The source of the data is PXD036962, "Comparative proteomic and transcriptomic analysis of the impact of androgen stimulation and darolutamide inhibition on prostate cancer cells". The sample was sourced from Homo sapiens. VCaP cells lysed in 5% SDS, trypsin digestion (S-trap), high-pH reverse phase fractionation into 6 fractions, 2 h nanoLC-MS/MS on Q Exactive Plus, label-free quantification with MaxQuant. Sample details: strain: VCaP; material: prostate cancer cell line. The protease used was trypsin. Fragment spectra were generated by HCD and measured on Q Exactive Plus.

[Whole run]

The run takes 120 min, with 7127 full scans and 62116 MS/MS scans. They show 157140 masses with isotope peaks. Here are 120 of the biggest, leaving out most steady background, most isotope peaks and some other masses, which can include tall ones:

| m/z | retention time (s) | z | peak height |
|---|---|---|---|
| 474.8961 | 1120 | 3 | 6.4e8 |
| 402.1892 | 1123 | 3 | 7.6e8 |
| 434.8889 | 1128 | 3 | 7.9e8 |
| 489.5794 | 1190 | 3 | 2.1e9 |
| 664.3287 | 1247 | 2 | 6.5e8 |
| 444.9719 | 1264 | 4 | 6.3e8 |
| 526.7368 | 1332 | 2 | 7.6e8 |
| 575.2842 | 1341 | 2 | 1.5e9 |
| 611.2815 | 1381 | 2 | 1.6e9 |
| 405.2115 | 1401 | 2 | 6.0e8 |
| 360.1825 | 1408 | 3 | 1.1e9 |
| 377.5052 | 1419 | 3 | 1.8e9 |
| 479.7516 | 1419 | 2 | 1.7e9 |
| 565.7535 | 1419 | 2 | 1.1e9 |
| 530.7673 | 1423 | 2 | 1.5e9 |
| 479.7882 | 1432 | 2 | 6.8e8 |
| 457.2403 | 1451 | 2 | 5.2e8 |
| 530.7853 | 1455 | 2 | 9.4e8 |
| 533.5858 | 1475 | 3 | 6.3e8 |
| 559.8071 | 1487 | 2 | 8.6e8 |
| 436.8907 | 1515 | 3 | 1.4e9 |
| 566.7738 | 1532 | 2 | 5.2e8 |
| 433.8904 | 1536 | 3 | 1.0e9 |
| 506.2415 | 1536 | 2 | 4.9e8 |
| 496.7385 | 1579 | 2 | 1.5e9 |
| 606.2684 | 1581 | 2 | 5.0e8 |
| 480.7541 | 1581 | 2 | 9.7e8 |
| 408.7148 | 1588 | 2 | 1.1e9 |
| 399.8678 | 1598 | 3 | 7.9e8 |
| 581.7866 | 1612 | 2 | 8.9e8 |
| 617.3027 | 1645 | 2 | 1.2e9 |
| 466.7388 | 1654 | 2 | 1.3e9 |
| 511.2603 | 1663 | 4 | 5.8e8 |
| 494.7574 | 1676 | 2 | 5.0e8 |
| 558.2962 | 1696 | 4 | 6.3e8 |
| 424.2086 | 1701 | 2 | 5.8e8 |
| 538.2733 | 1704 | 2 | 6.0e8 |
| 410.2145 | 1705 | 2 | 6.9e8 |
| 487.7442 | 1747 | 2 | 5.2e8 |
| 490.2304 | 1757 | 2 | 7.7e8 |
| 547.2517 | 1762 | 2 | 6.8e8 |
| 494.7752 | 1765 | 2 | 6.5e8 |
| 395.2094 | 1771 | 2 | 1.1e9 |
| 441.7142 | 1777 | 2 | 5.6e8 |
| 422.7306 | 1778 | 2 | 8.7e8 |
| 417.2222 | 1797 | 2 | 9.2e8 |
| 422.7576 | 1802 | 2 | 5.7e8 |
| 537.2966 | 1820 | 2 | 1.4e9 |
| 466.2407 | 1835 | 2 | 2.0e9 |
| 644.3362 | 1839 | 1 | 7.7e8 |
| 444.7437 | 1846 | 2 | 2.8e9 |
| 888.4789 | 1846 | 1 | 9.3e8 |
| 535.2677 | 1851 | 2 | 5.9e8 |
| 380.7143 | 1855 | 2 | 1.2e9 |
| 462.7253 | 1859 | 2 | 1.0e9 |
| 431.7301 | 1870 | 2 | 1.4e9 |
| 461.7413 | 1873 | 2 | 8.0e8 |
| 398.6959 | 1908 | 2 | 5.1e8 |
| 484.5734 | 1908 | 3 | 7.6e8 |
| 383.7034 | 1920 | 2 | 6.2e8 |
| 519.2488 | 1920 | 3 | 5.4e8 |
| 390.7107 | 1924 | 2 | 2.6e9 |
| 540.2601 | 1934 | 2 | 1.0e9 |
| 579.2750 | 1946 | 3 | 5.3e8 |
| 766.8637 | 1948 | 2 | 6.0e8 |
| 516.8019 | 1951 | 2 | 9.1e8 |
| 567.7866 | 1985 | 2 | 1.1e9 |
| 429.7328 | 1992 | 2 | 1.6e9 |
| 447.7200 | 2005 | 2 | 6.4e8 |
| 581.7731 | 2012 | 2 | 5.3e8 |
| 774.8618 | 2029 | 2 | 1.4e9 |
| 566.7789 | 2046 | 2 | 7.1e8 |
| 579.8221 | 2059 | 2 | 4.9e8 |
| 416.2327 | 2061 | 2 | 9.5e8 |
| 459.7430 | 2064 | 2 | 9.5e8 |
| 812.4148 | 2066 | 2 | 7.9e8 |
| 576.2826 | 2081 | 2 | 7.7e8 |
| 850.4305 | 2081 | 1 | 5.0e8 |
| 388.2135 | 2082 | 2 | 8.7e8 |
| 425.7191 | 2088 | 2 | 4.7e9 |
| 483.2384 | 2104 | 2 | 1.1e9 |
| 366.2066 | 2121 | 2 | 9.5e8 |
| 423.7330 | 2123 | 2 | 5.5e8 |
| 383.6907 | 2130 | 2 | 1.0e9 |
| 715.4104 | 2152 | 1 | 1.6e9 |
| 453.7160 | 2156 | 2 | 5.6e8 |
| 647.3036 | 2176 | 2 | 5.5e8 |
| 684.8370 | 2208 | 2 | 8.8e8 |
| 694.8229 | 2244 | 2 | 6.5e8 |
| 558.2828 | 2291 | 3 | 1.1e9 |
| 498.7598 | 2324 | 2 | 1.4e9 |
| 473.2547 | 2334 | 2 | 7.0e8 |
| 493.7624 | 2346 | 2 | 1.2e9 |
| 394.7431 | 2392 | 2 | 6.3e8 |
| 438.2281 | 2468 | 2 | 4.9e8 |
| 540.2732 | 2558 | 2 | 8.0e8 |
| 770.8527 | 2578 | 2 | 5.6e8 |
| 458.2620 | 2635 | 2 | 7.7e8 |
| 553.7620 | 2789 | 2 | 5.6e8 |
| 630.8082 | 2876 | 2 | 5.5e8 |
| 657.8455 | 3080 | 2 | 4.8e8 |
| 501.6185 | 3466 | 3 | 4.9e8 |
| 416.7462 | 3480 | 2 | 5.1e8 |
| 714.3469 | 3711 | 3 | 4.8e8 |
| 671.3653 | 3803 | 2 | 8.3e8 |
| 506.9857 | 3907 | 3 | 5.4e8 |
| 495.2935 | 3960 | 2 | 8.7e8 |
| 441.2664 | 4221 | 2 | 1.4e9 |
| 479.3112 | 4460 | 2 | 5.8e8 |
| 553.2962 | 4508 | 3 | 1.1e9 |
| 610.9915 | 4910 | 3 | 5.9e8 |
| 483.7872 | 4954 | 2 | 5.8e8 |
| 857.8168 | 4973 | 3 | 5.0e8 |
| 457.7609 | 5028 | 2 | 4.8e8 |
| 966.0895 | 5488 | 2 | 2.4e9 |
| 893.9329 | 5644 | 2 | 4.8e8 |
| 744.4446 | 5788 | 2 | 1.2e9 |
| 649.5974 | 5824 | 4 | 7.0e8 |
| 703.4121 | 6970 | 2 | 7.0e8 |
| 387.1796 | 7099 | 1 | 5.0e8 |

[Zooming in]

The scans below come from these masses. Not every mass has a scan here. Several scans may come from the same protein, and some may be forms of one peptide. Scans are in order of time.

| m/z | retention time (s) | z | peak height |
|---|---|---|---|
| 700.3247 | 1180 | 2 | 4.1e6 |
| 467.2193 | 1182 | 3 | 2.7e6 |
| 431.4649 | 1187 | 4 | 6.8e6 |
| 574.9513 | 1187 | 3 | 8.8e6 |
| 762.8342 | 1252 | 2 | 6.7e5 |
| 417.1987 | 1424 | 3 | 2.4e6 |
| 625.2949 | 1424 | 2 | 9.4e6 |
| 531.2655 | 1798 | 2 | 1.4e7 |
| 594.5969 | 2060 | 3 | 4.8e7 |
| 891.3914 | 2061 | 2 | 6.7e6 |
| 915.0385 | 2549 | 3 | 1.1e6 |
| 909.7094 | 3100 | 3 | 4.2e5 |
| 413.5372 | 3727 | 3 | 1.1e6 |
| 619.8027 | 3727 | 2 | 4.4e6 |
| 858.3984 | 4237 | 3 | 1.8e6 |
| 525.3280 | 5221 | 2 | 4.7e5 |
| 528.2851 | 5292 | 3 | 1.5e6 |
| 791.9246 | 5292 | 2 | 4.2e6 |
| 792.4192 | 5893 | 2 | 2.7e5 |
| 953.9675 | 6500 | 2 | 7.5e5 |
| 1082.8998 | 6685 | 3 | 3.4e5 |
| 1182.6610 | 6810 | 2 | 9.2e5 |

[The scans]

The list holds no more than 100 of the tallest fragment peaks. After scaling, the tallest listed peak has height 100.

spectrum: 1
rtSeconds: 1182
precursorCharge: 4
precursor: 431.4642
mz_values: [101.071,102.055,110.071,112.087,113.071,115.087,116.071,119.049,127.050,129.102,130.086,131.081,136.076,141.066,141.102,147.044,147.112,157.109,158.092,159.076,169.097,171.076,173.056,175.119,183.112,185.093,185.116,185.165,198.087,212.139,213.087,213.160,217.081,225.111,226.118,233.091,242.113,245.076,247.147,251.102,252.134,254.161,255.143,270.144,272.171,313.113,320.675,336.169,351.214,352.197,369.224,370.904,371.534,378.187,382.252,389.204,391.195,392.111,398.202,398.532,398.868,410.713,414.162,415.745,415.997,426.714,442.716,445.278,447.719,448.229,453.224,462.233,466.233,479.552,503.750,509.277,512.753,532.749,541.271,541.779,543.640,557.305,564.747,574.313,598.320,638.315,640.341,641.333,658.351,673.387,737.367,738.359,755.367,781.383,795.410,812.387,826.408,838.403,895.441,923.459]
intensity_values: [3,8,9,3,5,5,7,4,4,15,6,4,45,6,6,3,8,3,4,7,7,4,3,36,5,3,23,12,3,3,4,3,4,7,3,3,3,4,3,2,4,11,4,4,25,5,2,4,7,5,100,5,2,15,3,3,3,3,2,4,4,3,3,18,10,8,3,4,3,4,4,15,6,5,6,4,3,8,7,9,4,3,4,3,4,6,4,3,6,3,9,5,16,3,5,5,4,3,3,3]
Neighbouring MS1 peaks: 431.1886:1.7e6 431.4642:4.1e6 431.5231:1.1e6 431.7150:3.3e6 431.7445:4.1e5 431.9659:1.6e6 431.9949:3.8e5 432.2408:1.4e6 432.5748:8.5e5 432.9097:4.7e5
Rank 1: RPKEEDPATGTGDPPR
Confidence in the match: 99%
Source protein: Ubiquitin carboxyl-terminal hydrolase 5 (USP5, P45974)
Fragment annotation: y1 (175.12); y2 (272.17); y3 (369.22); y3^2 (185.12); y5 (541.27); b2 (254.16); b3 (382.25); b5 (640.34); b5^2 (320.68); b6 (755.37); b6^2 (378.19); b7^2 (426.71); b8 (923.46); b8^2 (462.23); b9^2 (512.75); y1-18 (157.11); y1-17 (158.09); y2-17 (255.14); y3-18 (351.21); y3-17 (352.20); b4-18^2 (247.15); b8-18^2 (453.22); b9-18^2 (503.75); b10-17^2 (532.75); internal-TG-28 (131.08); internal-TG-18 (141.07); internal-PA-28 (141.10); internal-TG (159.08); internal-PA (169.10); internal-GD (173.06); internal-DP-28 (185.09); internal-DP (213.09); internal-ED-28 (217.08); internal-ED (245.08); internal-PAT-18 (252.13); internal-PAT (270.14); immonium E (102.06); immonium R-17 (112.09)

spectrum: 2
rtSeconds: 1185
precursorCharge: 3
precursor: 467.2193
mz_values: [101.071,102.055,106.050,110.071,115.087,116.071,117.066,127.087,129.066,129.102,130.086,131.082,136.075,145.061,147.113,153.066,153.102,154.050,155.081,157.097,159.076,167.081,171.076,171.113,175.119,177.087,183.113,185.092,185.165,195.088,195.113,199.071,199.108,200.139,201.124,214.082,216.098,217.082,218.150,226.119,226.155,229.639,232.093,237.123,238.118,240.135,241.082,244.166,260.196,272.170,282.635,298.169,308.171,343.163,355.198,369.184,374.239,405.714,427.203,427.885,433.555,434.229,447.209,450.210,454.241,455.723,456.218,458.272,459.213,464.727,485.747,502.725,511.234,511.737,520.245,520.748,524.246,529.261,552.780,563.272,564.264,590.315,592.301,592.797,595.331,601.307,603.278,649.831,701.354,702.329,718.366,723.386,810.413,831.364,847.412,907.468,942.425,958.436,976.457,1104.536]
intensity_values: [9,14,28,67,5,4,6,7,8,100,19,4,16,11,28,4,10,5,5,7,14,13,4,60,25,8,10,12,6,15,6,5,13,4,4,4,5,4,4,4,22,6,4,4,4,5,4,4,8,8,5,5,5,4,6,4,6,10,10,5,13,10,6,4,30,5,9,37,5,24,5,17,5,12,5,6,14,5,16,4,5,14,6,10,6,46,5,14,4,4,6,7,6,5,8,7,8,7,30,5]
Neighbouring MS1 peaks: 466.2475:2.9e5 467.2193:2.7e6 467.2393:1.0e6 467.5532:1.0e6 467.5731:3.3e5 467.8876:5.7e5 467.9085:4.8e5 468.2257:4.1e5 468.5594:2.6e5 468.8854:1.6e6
Rank 1: HGLSEKGDSQPSAS
Confidence in the match: 99%
Source protein: OCIA domain-containing protein 2 (OCIAD2, Q56VL3)
Fragment annotation: y1 (106.05); y2 (177.09); y12^2 (603.28); b2 (195.09); b3 (308.17); b5 (524.25); b9^2 (456.22); b10^2 (520.25); y2-18 (159.08); y4-18 (343.16); b9-18^2 (447.21); b10-18^2 (511.23); b10-17^2 (511.74); immonium Q (101.07); immonium E (102.06); immonium H (110.07); b10^2 M+1 (520.75)
Likely also present: TPPKEEQSENLK, 3+, precursor 467.24. Ions: y1 (147.11); b2 (199.11); y2 (260.20); y3 (374.24); y5 (590.32); y7 (847.41); y8 (976.46)

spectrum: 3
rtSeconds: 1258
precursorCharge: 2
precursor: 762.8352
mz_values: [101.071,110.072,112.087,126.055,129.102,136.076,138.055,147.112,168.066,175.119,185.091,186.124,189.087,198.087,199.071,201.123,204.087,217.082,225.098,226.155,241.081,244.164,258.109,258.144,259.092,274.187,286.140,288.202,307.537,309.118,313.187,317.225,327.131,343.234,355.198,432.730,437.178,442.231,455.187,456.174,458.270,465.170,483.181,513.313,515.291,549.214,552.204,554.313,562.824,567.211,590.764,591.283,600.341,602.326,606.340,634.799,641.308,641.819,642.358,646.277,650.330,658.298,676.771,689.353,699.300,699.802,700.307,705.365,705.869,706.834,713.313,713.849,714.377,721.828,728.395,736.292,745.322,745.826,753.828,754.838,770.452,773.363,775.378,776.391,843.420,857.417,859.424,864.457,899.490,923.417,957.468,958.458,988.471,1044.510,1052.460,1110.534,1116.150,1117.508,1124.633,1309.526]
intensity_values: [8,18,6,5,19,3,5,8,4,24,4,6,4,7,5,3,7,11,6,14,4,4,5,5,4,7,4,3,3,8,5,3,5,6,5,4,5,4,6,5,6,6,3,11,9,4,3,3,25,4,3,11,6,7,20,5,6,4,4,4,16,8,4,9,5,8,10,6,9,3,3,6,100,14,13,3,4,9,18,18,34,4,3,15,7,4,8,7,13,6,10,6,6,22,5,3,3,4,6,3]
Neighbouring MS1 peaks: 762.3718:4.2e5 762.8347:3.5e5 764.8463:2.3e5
Rank 1: QSQEEM[Oxidation]SSSGPSVR
Confidence in the match: 99%
Source protein: Serine/threonine-protein kinase Nek4 (NEK4, P51957)
Fragment annotation: y1 (175.12); y2 (274.19); y4 (458.27); y5 (515.29); y6 (602.33); y7 (689.35); y8 (776.39); y9 (923.42); y10 (1052.46); y9-64 (859.42); y10-64 (988.47); y11-64 (1117.51); y12-18^2 (646.28); b2-18 (198.09); b2-17 (199.07); b3-17 (327.13); b4-18 (455.19); b4-17 (456.17); a1 (101.07); precursor-18^2 (753.83); immonium R-17 (112.09)

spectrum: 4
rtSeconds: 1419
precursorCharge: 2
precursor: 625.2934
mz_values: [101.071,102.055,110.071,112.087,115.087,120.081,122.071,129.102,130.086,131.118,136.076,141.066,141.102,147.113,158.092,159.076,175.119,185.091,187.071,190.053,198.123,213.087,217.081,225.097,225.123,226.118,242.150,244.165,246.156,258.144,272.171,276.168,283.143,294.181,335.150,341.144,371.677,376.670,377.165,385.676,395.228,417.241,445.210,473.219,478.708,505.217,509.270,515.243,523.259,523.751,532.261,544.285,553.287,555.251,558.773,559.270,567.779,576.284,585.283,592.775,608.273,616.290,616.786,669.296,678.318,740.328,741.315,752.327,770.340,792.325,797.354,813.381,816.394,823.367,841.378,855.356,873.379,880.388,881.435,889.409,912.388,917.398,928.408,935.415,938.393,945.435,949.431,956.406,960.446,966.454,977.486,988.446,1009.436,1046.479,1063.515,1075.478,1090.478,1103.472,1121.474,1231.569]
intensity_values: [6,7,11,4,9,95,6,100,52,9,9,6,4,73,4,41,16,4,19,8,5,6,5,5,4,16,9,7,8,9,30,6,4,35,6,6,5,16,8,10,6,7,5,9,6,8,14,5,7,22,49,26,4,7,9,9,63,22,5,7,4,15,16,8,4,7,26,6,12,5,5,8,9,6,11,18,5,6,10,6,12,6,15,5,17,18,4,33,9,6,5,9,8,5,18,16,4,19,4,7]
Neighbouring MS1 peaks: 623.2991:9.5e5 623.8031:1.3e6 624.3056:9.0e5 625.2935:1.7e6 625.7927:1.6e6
Rank 1: DAPGREDNTFK
Confidence in the match: 99%
Source protein: Myelin basic protein (MBP, P02686)
Fragment annotation: y1 (147.11); y2 (294.18); y3 (395.23); y4 (509.27); y8 (966.45); y9 (1063.52); y9^2 (532.26); y10^2 (567.78); b2 (187.07); b4 (341.14); b7 (741.32); b8 (855.36); b9 (956.41); b9^2 (478.71); b10 (1103.47); y1-18 (129.10); y1-17 (130.09); y2-18 (276.17); y8-17 (949.43); y9-17 (1046.48); y9-18^2 (523.26); y9-17^2 (523.75); y10-18^2 (558.77); y10-17^2 (559.27); b6-18 (608.27); b9-18 (938.39); a2 (159.08); a9 (928.41); a10 (1075.48); precursor-18^2 (616.29); internal-APG (226.12); internal-PGRED (555.25); internal-PGREDN (669.30); immonium E (102.06); immonium R-17 (112.09); immonium F (120.08); precursor-18^2 M+1 (616.79)

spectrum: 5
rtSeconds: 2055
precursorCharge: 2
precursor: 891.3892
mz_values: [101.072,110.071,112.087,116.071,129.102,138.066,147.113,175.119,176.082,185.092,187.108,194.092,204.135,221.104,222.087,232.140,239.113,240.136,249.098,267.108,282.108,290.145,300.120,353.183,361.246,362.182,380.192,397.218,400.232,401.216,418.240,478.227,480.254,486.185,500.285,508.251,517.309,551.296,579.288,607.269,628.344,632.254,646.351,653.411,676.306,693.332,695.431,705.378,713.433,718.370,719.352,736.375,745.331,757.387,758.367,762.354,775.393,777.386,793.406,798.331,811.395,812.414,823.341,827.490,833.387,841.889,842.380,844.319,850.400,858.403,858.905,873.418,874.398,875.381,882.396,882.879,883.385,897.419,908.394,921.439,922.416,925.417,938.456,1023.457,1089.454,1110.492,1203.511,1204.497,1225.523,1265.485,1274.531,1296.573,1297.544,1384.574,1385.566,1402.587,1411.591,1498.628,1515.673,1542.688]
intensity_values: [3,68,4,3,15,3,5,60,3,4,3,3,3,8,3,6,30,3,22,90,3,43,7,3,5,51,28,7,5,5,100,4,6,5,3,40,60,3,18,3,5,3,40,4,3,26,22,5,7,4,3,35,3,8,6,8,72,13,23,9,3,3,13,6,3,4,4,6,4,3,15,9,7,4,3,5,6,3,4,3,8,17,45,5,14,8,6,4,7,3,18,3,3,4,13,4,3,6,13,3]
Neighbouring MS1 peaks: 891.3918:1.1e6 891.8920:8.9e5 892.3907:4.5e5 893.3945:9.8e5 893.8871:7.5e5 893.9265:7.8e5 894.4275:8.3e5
Rank 1: VSPSDADSTVSEESSER
Confidence in the match: 90%
Source protein: UPF0606 protein KIAA1549 (KIAA1549, Q9HCM3)
Fragment annotation: y1 (175.12); y4 (478.23); y5 (607.27); y7 (823.34); y8 (922.42); y9 (1023.46); y10 (1110.49); y11 (1225.52); y12 (1296.57); y13 (1411.59); y14 (1498.63); y15^2 (798.33); b2 (187.11); b4-18 (353.18); precursor-18^2 (882.40); precursor-17^2 (882.88); immonium R-17 (112.09); precursor-17^2 M+1 (883.39)

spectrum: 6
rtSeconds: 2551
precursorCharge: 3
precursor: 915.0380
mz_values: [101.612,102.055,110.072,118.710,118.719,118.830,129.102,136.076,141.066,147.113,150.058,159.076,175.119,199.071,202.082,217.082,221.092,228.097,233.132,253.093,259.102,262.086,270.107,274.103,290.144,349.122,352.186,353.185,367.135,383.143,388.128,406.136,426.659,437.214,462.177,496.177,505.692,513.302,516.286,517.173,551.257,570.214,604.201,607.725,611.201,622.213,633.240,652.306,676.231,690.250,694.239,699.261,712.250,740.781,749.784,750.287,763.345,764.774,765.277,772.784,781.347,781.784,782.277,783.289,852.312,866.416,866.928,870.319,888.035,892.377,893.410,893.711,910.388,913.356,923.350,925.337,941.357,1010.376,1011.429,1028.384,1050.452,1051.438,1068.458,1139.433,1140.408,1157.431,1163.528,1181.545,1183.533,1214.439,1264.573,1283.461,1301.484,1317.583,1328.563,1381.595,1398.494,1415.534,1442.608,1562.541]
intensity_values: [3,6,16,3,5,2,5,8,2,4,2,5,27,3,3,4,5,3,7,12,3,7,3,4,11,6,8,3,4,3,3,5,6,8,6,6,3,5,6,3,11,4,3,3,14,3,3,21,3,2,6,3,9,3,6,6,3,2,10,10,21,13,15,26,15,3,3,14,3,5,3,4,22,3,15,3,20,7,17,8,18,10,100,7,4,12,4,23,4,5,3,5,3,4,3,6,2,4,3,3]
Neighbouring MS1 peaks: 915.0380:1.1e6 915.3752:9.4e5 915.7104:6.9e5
Rank 1: HDNEDTASASEGSNM[Oxidation]IGTEETNFDR
Confidence in the match: 99%
Source protein: Syndetin (VPS50, Q96JG6)
Fragment annotation: y1 (175.12); y2 (290.14); y3 (437.21); y4 (551.26); y5 (652.31); y6 (781.35); y7 (910.39); y8 (1011.43); y9 (1068.46); y10 (1181.55); y11 (1328.56); y12 (1442.61); b2 (253.09); b3 (367.14); b4 (496.18); b5 (611.20); b6 (712.25); b7 (783.29); b8 (870.32); b9 (941.36); b10 (1028.38); b11 (1157.43); b12 (1214.44); b12^2 (607.73); b13 (1301.48); b14 (1415.53); b15 (1562.54); b15^2 (781.78); y6-18 (763.35); y7-18 (892.38); y9-18 (1050.45); y9-17 (1051.44); y10-18 (1163.53); y11-64 (1264.57); b3-18 (349.12); b6-18 (694.24); b7-18 (765.28); b7-18^2 (383.14); b8-18 (852.31); b8-18^2 (426.66); b9-18 (923.35); b9-18^2 (462.18); b10-18 (1010.38); b10-18^2 (505.69); b11-18 (1139.43); b11-17 (1140.41); b11-18^2 (570.21); b13-18 (1283.46); b14-17 (1398.49); b14-18^2 (699.26); b15-18^2 (772.78); a9 (913.36); internal-AS-18 (141.07); internal-AS (159.08); internal-DT-18 (199.07); internal-SN (202.08); internal-DT (217.08); internal-GSN (259.10); internal-NM[Oxidation] (262.09); internal-SEG (274.10); internal-GSNM[Oxidation] (406.14); immonium E (102.06); immonium H (110.07)

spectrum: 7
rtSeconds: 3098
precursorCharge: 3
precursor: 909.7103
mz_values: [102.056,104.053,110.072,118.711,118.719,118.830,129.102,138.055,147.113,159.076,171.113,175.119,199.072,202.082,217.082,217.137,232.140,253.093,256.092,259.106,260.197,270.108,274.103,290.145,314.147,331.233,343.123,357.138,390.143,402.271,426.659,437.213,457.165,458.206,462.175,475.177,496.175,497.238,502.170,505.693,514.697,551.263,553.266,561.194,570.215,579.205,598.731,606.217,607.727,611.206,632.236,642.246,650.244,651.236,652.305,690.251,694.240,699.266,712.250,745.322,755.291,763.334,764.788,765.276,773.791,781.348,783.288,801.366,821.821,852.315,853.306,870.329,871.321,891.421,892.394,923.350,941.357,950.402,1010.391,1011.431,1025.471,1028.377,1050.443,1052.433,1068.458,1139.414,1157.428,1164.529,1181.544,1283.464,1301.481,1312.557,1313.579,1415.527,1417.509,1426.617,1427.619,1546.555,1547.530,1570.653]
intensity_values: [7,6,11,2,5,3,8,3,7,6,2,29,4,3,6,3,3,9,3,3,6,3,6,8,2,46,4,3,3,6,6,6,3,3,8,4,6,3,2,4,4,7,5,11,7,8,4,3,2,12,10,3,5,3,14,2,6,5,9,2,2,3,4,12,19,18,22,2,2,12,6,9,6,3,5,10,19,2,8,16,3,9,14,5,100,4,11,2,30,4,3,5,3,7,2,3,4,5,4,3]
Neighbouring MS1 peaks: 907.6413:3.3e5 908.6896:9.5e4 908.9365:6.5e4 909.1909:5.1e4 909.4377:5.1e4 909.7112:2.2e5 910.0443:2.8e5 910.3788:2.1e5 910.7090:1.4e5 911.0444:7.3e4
Compared with scan 6, this peptide measures about 15.98 Da lighter. The peaks in common include scan 6's y2, y3, y4, y5, y6, y8, y9 and y10. Moved by the same mass, divided by the ion's charge: that scan's b15 to 1546.56, b15^2 to 773.79, y12 to 1426.62.
Rank 1: HDNEDTASASEGSNMIGTEETNFDR
Confidence in the match: 99%
Source protein: Syndetin (VPS50, Q96JG6)
Fragment annotation: y1 (175.12); y2 (290.15); y3 (437.21); y4 (551.26); y5 (652.31); y6 (781.35); y8 (1011.43); y9 (1068.46); y10 (1181.54); y12 (1426.62); y14 (1570.65); b2 (253.09); b4 (496.18); b5 (611.21); b6 (712.25); b7 (783.29); b8 (870.33); b9 (941.36); b10 (1028.38); b10^2 (514.70); b11 (1157.43); b12^2 (607.73); b13 (1301.48); b13^2 (651.24); b14 (1415.53); b15 (1546.56); b15^2 (773.79); y6-18 (763.33); y7-18 (892.39); y9-18 (1050.44); y10-17 (1164.53); b6-18 (694.24); b7-18 (765.28); b8-18 (852.32); b8-17 (853.31); b8-18^2 (426.66); b9-18 (923.35); b9-18^2 (462.18); b10-18 (1010.39); b10-18^2 (505.69); b11-18 (1139.41); b11-18^2 (570.22); b12-18^2 (598.73); b13-18 (1283.46); b13-18^2 (642.25); b14-18^2 (699.27); b15-18^2 (764.79); b16-17^2 (821.82); a7 (755.29); internal-AS (159.08); internal-IG (171.11); internal-DT-18 (199.07); internal-SN (202.08); internal-DT (217.08); internal-SEG-18 (256.09); internal-SEG (274.10); internal-GSNM (390.14); immonium E (102.06); immonium M (104.05); immonium H (110.07); y12 M+1 (1427.62)

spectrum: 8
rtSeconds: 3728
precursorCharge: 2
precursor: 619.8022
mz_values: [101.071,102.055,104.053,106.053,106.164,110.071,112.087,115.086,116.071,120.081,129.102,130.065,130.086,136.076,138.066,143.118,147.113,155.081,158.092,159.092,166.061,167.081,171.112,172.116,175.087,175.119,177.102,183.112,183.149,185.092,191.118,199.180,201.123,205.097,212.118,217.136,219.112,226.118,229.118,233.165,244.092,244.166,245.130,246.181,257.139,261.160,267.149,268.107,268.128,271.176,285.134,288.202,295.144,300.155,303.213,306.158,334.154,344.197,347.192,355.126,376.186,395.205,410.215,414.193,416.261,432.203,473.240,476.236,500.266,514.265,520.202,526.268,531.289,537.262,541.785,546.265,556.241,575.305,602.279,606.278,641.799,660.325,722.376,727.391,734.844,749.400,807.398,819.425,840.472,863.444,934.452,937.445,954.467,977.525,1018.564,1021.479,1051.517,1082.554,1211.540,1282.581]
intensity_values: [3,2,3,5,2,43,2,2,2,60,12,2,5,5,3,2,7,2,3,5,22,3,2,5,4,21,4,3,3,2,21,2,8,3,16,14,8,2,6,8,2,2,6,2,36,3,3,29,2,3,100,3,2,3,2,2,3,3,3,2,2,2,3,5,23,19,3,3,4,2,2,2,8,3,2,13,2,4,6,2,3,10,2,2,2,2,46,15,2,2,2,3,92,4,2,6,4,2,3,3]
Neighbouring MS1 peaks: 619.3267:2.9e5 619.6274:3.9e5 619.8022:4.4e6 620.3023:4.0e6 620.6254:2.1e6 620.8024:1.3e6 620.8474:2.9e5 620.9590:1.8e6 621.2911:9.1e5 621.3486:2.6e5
Rank 1: FHFFEDQLR
Confidence in the match: 99%
Source protein: OCIA domain-containing protein 2 (OCIAD2, Q56VL3)
Fragment annotation: y1 (175.12); y2 (288.20); y3 (416.26); y4 (531.29); y5 (660.33); y6 (807.40); y7 (954.47); y8^2 (546.27); b2 (285.13); b3 (432.20); y1-17 (158.09); y2-17 (271.18); y4-17 (514.27); y7-17 (937.45); y8-18^2 (537.26); b3-18 (414.19); a2 (257.14); internal-DQ (244.09); internal-FF-28 (267.15); internal-FF (295.14); internal-FEDQ (520.20); immonium Q (101.07); immonium E (102.06); immonium H (110.07); immonium R-17 (112.09); immonium F (120.08)
Likely also present: MLFWAC[Carbamidomethyl]STNKPEGYR, 3+, precursor 620.62. Ions: b2 (245.13); y3 (395.21); y9 (1051.52); y10 (1211.54); y11 (1282.58)

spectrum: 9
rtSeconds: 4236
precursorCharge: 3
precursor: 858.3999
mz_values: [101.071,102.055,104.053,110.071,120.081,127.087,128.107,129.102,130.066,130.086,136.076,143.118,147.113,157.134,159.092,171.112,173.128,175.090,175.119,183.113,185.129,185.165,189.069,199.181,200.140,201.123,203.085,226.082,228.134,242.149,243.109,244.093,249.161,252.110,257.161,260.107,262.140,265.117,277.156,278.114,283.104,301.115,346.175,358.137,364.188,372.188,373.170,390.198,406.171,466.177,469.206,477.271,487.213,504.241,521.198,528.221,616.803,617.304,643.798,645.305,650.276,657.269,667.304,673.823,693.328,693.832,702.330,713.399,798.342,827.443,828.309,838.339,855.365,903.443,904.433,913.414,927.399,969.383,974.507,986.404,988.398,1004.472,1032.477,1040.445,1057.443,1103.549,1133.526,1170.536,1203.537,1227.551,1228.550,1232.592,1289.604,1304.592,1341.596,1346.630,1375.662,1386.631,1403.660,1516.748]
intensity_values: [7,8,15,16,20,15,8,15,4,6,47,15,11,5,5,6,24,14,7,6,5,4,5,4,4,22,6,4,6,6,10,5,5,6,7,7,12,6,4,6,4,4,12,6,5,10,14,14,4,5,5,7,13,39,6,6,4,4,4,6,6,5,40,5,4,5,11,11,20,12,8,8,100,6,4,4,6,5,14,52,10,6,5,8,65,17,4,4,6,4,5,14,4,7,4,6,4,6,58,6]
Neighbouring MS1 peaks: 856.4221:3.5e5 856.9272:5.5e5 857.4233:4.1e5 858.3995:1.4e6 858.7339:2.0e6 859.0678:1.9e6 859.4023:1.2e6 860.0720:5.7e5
Rank 1: no reliable match

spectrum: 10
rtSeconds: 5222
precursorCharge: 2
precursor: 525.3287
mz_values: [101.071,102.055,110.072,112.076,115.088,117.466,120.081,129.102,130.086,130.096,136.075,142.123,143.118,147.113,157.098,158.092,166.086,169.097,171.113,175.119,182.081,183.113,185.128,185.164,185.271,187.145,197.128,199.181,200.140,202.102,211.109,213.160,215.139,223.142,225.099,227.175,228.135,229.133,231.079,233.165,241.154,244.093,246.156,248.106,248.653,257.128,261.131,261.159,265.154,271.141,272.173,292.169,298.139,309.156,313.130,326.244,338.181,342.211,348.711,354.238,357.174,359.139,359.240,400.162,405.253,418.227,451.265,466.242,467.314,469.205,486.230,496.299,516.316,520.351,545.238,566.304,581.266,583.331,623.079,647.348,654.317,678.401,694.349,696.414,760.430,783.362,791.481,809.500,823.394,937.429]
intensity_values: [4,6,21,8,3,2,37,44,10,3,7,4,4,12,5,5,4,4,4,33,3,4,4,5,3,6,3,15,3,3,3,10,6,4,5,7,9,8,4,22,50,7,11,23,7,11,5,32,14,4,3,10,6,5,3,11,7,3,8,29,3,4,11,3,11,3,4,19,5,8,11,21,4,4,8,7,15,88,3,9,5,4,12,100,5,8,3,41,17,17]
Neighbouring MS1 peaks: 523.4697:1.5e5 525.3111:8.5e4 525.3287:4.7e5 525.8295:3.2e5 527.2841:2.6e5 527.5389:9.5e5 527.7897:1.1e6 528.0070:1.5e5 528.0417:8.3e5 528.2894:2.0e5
Rank 1: [Formyl]-VLLLSHLAR
Confidence in the match: 85%
Source protein: Translocation protein SEC63 homolog (SEC63, Q9UGP8)
Fragment annotation: y1 (175.12); y2 (246.16); y3 (359.24); y4 (496.30); y4^2 (248.65); y5 (583.33); y5^2 (292.17); y6 (696.41); y6^2 (348.71); y7 (809.50); y7^2 (405.25); b2 (241.15); b3 (354.24); y1-17 (158.09); y3-17 (342.21); y5-17 (566.30); y6-18 (678.40); y7-18 (791.48); b2-18 (223.14); a2 (213.16); a3 (326.24); precursor-18^2 (516.32); internal-LA (185.13); internal-LL-28 (199.18); internal-SH (225.10); internal-LL (227.18); internal-LSH (338.18); internal-LLSH (451.27); immonium H (110.07)

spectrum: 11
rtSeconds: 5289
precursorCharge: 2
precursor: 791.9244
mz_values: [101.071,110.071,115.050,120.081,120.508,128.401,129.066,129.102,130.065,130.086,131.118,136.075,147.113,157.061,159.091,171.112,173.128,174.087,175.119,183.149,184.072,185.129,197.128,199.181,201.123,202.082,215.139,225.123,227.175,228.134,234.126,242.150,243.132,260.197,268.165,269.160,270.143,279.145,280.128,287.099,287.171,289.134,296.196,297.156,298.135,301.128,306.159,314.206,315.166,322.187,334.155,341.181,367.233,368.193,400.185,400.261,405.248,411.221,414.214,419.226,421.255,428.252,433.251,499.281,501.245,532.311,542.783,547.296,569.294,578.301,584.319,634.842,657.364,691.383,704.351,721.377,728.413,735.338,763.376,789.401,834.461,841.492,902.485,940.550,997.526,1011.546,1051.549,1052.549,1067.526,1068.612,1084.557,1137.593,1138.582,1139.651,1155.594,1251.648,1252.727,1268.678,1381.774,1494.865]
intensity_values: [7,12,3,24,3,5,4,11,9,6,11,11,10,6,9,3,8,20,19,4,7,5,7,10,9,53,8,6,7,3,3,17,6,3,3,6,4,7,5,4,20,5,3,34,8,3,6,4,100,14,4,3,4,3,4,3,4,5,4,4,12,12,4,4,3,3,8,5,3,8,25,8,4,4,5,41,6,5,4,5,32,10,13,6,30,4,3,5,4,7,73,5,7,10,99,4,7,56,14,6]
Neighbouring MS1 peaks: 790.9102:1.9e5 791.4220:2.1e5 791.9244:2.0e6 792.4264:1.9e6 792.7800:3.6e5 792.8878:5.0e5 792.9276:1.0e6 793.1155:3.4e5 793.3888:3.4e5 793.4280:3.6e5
Rank 1: NSLLASYIHYVFR
Confidence in the match: 99%
Source protein: Dedicator of cytokinesis protein 7 (DOCK7, Q96N67)
Fragment annotation: y1 (175.12); y2 (322.19); y3 (421.26); y4 (584.32); y5 (721.38); y6 (834.46); y7 (997.53); y8 (1084.56); y8^2 (542.78); y9 (1155.59); y9^2 (578.30); y10 (1268.68); y10^2 (634.84); y11^2 (691.38); b2 (202.08); b3 (315.17); b4 (428.25); y5-17 (704.35); y8-17 (1067.53); y9-18 (1137.59); y10-17 (1251.65); b2-18 (184.07); b3-18 (297.16); b4-17 (411.22); b6-17 (569.29); a2 (174.09); a3 (287.17); internal-SL-28 (173.13); internal-LA (185.13); internal-LL-28 (199.18); internal-SL (201.12); internal-LL (227.18); internal-SLL-18 (296.20); internal-HY (301.13); internal-SLL (314.21); internal-YIH (414.21); internal-SYIH (501.25); immonium H (110.07); immonium F (120.08); immonium Y (136.08)

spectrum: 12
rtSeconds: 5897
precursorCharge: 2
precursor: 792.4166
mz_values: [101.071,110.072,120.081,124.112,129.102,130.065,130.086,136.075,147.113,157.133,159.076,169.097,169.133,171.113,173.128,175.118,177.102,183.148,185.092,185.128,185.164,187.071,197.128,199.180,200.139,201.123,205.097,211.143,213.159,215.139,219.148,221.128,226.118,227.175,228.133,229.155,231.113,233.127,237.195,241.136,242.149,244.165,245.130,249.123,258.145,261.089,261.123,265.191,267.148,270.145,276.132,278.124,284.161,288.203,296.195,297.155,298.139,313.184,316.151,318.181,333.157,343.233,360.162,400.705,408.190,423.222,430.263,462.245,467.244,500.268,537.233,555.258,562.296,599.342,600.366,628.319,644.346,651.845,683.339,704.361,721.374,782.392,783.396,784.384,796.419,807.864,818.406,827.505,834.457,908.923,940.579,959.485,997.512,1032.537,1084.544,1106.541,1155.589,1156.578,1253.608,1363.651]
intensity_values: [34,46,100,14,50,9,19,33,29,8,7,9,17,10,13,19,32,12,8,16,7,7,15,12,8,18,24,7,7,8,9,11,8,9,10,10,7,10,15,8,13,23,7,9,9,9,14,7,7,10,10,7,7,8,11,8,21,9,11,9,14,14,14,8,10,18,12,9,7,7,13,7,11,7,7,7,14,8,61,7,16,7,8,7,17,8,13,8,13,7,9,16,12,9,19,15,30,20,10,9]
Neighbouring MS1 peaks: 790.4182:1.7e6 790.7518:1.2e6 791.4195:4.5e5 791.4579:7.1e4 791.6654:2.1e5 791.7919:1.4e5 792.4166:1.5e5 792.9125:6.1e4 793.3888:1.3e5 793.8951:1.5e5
Relative to scan 11, this peptide measures about 0.98 Da heavier. Recurring here: scan 11's y1, y5, y6, y7, y8 and y9. Moved by the same mass: that scan's b3 to 316.15.
Rank 1: N[Deamidated]SLLASYIHYVFR
Confidence in the match: 90%
Source protein: Dedicator of cytokinesis protein 7 (DOCK7, Q96N67)
Fragment annotation: y1 (175.12); y5 (721.37); y6 (834.46); y7 (997.51); y8 (1084.54); y9 (1155.59); b3 (316.15); b5 (500.27); b3-18 (298.14); precursor-18^2 (783.40); immonium H (110.07); immonium F (120.08); immonium Y (136.08)

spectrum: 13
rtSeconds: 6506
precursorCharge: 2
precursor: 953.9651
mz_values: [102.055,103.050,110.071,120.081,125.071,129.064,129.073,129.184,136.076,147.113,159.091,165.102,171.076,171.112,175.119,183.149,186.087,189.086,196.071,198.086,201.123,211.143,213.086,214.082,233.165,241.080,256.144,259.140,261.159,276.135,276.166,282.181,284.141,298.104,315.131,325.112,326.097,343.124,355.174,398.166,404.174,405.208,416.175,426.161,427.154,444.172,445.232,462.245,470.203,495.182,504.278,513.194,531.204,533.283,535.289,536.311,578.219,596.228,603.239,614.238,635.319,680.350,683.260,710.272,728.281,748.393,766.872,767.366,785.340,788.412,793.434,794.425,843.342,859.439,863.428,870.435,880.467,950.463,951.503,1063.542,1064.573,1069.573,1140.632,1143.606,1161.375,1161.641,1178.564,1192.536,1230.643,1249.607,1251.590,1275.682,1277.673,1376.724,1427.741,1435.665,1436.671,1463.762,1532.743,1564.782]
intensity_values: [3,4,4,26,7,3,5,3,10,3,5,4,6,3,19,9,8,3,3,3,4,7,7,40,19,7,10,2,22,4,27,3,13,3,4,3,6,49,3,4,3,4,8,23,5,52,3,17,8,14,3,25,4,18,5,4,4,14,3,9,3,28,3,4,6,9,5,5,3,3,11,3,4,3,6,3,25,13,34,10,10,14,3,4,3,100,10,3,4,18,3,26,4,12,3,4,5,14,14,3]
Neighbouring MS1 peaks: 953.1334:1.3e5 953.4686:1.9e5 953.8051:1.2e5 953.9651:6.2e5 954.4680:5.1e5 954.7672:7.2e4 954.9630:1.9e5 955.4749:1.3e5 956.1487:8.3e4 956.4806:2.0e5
Rank 1: [Formyl]-GQETSTNPIASIFAWTR
Confidence in the match: 90%
Source protein: Isocitrate dehydrogenase [NADP] cytoplasmic (IDH1, O75874)
Fragment annotation: y1 (175.12); y2 (276.17); y3 (462.25); y4 (533.28); y5 (680.35); y6 (793.43); y7 (880.47); y8 (951.50); y10 (1161.64); y11 (1275.68); y12 (1376.72); y13 (1463.76); b2 (214.08); b3 (343.12); b4 (444.17); b5 (531.20); b8 (843.34); y2-17 (259.14); b2-18 (196.07); b3-18 (325.11); b3-17 (326.10); b4-18 (426.16); b5-18 (513.19); b6-18 (614.24); b7-18 (728.28); a2 (186.09); a3 (315.13); a4 (416.18); internal-TS-18 (171.08); internal-PI-28 (183.15); internal-TS (189.09); internal-SI (201.12); internal-PI (211.14); internal-IF-28 (233.17); internal-IF (261.16); internal-PIA (282.18); internal-TSTN (404.17); immonium E (102.06); immonium F (120.08); immonium W (159.09)

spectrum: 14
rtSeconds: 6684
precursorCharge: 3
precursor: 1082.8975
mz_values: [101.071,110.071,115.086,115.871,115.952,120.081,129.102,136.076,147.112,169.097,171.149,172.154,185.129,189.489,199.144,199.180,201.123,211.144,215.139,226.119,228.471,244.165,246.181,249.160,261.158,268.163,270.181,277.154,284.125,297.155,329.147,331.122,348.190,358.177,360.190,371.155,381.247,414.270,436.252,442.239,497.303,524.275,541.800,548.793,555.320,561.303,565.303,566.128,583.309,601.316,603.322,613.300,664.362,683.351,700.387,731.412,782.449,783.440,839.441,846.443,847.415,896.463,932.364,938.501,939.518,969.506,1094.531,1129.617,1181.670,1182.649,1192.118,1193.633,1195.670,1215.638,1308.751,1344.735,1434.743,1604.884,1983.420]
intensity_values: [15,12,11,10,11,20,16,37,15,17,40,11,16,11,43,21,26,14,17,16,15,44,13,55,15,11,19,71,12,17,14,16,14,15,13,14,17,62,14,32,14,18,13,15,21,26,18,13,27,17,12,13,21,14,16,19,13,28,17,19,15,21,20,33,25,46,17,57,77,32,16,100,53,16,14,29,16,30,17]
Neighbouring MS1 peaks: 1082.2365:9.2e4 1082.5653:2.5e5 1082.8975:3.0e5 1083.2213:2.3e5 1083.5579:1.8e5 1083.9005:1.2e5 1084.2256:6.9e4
Rank 1: VVATESLVFLAEQFEFLQ[Deamidated]PHLDAVM[Oxidation]PAVK at M+1
Confidence in the match: 35%
Other contenders: VVATESLVFLAEQ[Deamidated]FEFLQPHLDAVM[Oxidation]PAVK at M+1 [30%]; VVATESLVFLAEQFEFLQPHLDAVM[Oxidation]PAVK at M+2 [25%]
Either deamidation, or the instrument picked a heavier isotope.
Source protein: Syndetin (VPS50, Q96JG6)
Fragment annotation for the first candidate: y1 (147.11); y2 (246.18); y4 (414.27); y5 (561.30); y7 (731.41); y8 (846.44); y10^2 (548.79); y11 (1193.63); b2 (199.14); b3 (270.18); b7 (700.39); y1-18 (129.10); b21-17^2 (1192.12); a2 (171.15); internal-PAV (268.16); internal-AEQ (329.15); immonium Q (101.07); immonium H (110.07); immonium F (120.08); a2 M+1 (172.15)

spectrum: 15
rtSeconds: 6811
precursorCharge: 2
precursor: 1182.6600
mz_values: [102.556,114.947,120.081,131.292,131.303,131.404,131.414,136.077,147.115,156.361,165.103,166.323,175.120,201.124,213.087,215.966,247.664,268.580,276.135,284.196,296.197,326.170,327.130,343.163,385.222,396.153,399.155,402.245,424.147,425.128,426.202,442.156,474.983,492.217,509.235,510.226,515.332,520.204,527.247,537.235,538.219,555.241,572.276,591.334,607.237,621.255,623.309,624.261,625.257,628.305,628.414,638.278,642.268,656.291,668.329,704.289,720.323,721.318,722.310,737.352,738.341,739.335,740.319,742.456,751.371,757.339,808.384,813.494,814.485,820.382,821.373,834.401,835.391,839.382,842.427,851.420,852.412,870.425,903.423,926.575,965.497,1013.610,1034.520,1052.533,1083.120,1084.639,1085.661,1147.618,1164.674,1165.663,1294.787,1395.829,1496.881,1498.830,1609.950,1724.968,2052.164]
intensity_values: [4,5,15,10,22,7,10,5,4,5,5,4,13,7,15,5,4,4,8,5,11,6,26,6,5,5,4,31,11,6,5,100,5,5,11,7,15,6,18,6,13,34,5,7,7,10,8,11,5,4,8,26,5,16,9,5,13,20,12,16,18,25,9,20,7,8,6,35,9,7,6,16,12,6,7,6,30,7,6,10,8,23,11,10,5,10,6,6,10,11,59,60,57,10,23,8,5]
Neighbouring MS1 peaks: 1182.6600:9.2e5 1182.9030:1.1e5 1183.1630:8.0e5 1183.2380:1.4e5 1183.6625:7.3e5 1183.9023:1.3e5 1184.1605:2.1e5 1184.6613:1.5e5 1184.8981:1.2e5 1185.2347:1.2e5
Rank 1: LSLPDNDLTTLPASIANLINLR
Confidence in the match: 99%
Source protein: Erbin (ERBIN, Q96RT1)
Fragment annotation: y1 (175.12); y3 (402.25); y4 (515.33); y5 (628.41); y6 (742.46); y7 (813.49); y8 (926.58); y9 (1013.61); y10 (1084.64); y12 (1294.79); y13 (1395.83); y14 (1496.88); y15 (1609.95); b2 (201.12); y3-17 (385.22); y11-17 (1164.67); b3-18 (296.20); b6-17 (623.31); b7-18 (737.35); b8-17 (851.42); b10-18 (1052.53); internal-LPD (326.17); internal-PDN (327.13); internal-NDL (343.16); internal-PDND (442.16); internal-PDNDL (555.24); internal-PDNDLT (656.29)

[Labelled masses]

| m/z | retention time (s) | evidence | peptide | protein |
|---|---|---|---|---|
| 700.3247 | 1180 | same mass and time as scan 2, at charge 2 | HGLSEKGDSQPSAS | OCIAD2 |
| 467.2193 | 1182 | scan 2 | HGLSEKGDSQPSAS | OCIAD2 |
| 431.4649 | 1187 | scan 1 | RPKEEDPATGTGDPPR | USP5 |
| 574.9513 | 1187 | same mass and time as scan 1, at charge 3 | RPKEEDPATGTGDPPR | USP5 |
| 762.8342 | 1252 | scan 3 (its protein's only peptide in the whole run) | QSQEEM[Oxidation]SSSGPSVR | NEK4 (rests on one peptide) |
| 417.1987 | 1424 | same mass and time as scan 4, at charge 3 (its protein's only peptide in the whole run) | DAPGREDNTFK | MBP (rests on one peptide) |
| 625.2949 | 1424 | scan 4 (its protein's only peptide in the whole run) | DAPGREDNTFK | MBP (rests on one peptide) |
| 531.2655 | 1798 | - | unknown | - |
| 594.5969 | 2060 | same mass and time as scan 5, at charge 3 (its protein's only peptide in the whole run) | VSPSDADSTVSEESSER | KIAA1549 (rests on one peptide) |
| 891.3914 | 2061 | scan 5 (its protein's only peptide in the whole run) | VSPSDADSTVSEESSER | KIAA1549 (rests on one peptide) |
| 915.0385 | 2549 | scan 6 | HDNEDTASASEGSNM[Oxidation]IGTEETNFDR | VPS50 |
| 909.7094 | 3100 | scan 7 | HDNEDTASASEGSNMIGTEETNFDR | VPS50 |
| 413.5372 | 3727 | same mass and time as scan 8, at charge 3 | FHFFEDQLR | OCIAD2 |
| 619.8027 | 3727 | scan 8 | FHFFEDQLR | OCIAD2 |
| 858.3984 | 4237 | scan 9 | unknown | - |
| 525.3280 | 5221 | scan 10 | [Formyl]-VLLLSHLAR | SEC63 |
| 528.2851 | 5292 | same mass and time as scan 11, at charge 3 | NSLLASYIHYVFR | DOCK7 |
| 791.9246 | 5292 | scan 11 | NSLLASYIHYVFR | DOCK7 |
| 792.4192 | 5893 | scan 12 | N[Deamidated]SLLASYIHYVFR | DOCK7 |
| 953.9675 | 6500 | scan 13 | [Formyl]-GQETSTNPIASIFAWTR | IDH1 |
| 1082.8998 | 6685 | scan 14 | VVATESLVFLAEQFEFLQ[Deamidated]PHLDAVM[Oxidation]PAVK at M+1 (uncertain) | VPS50 |
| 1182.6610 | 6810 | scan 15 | LSLPDNDLTTLPASIANLINLR | ERBIN |

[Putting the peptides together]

- Scans 2 and 8: 2 peptides of OCIA domain-containing protein 2 (OCIAD2, Q56VL3). These scans cover residues 110-118 and 141-154 of its 154 residues.
- Scans 6, 7 and 14: 2 peptides of Syndetin (VPS50, Q96JG6). These scans cover residues 349-373 and 730-758 of its 964 residues.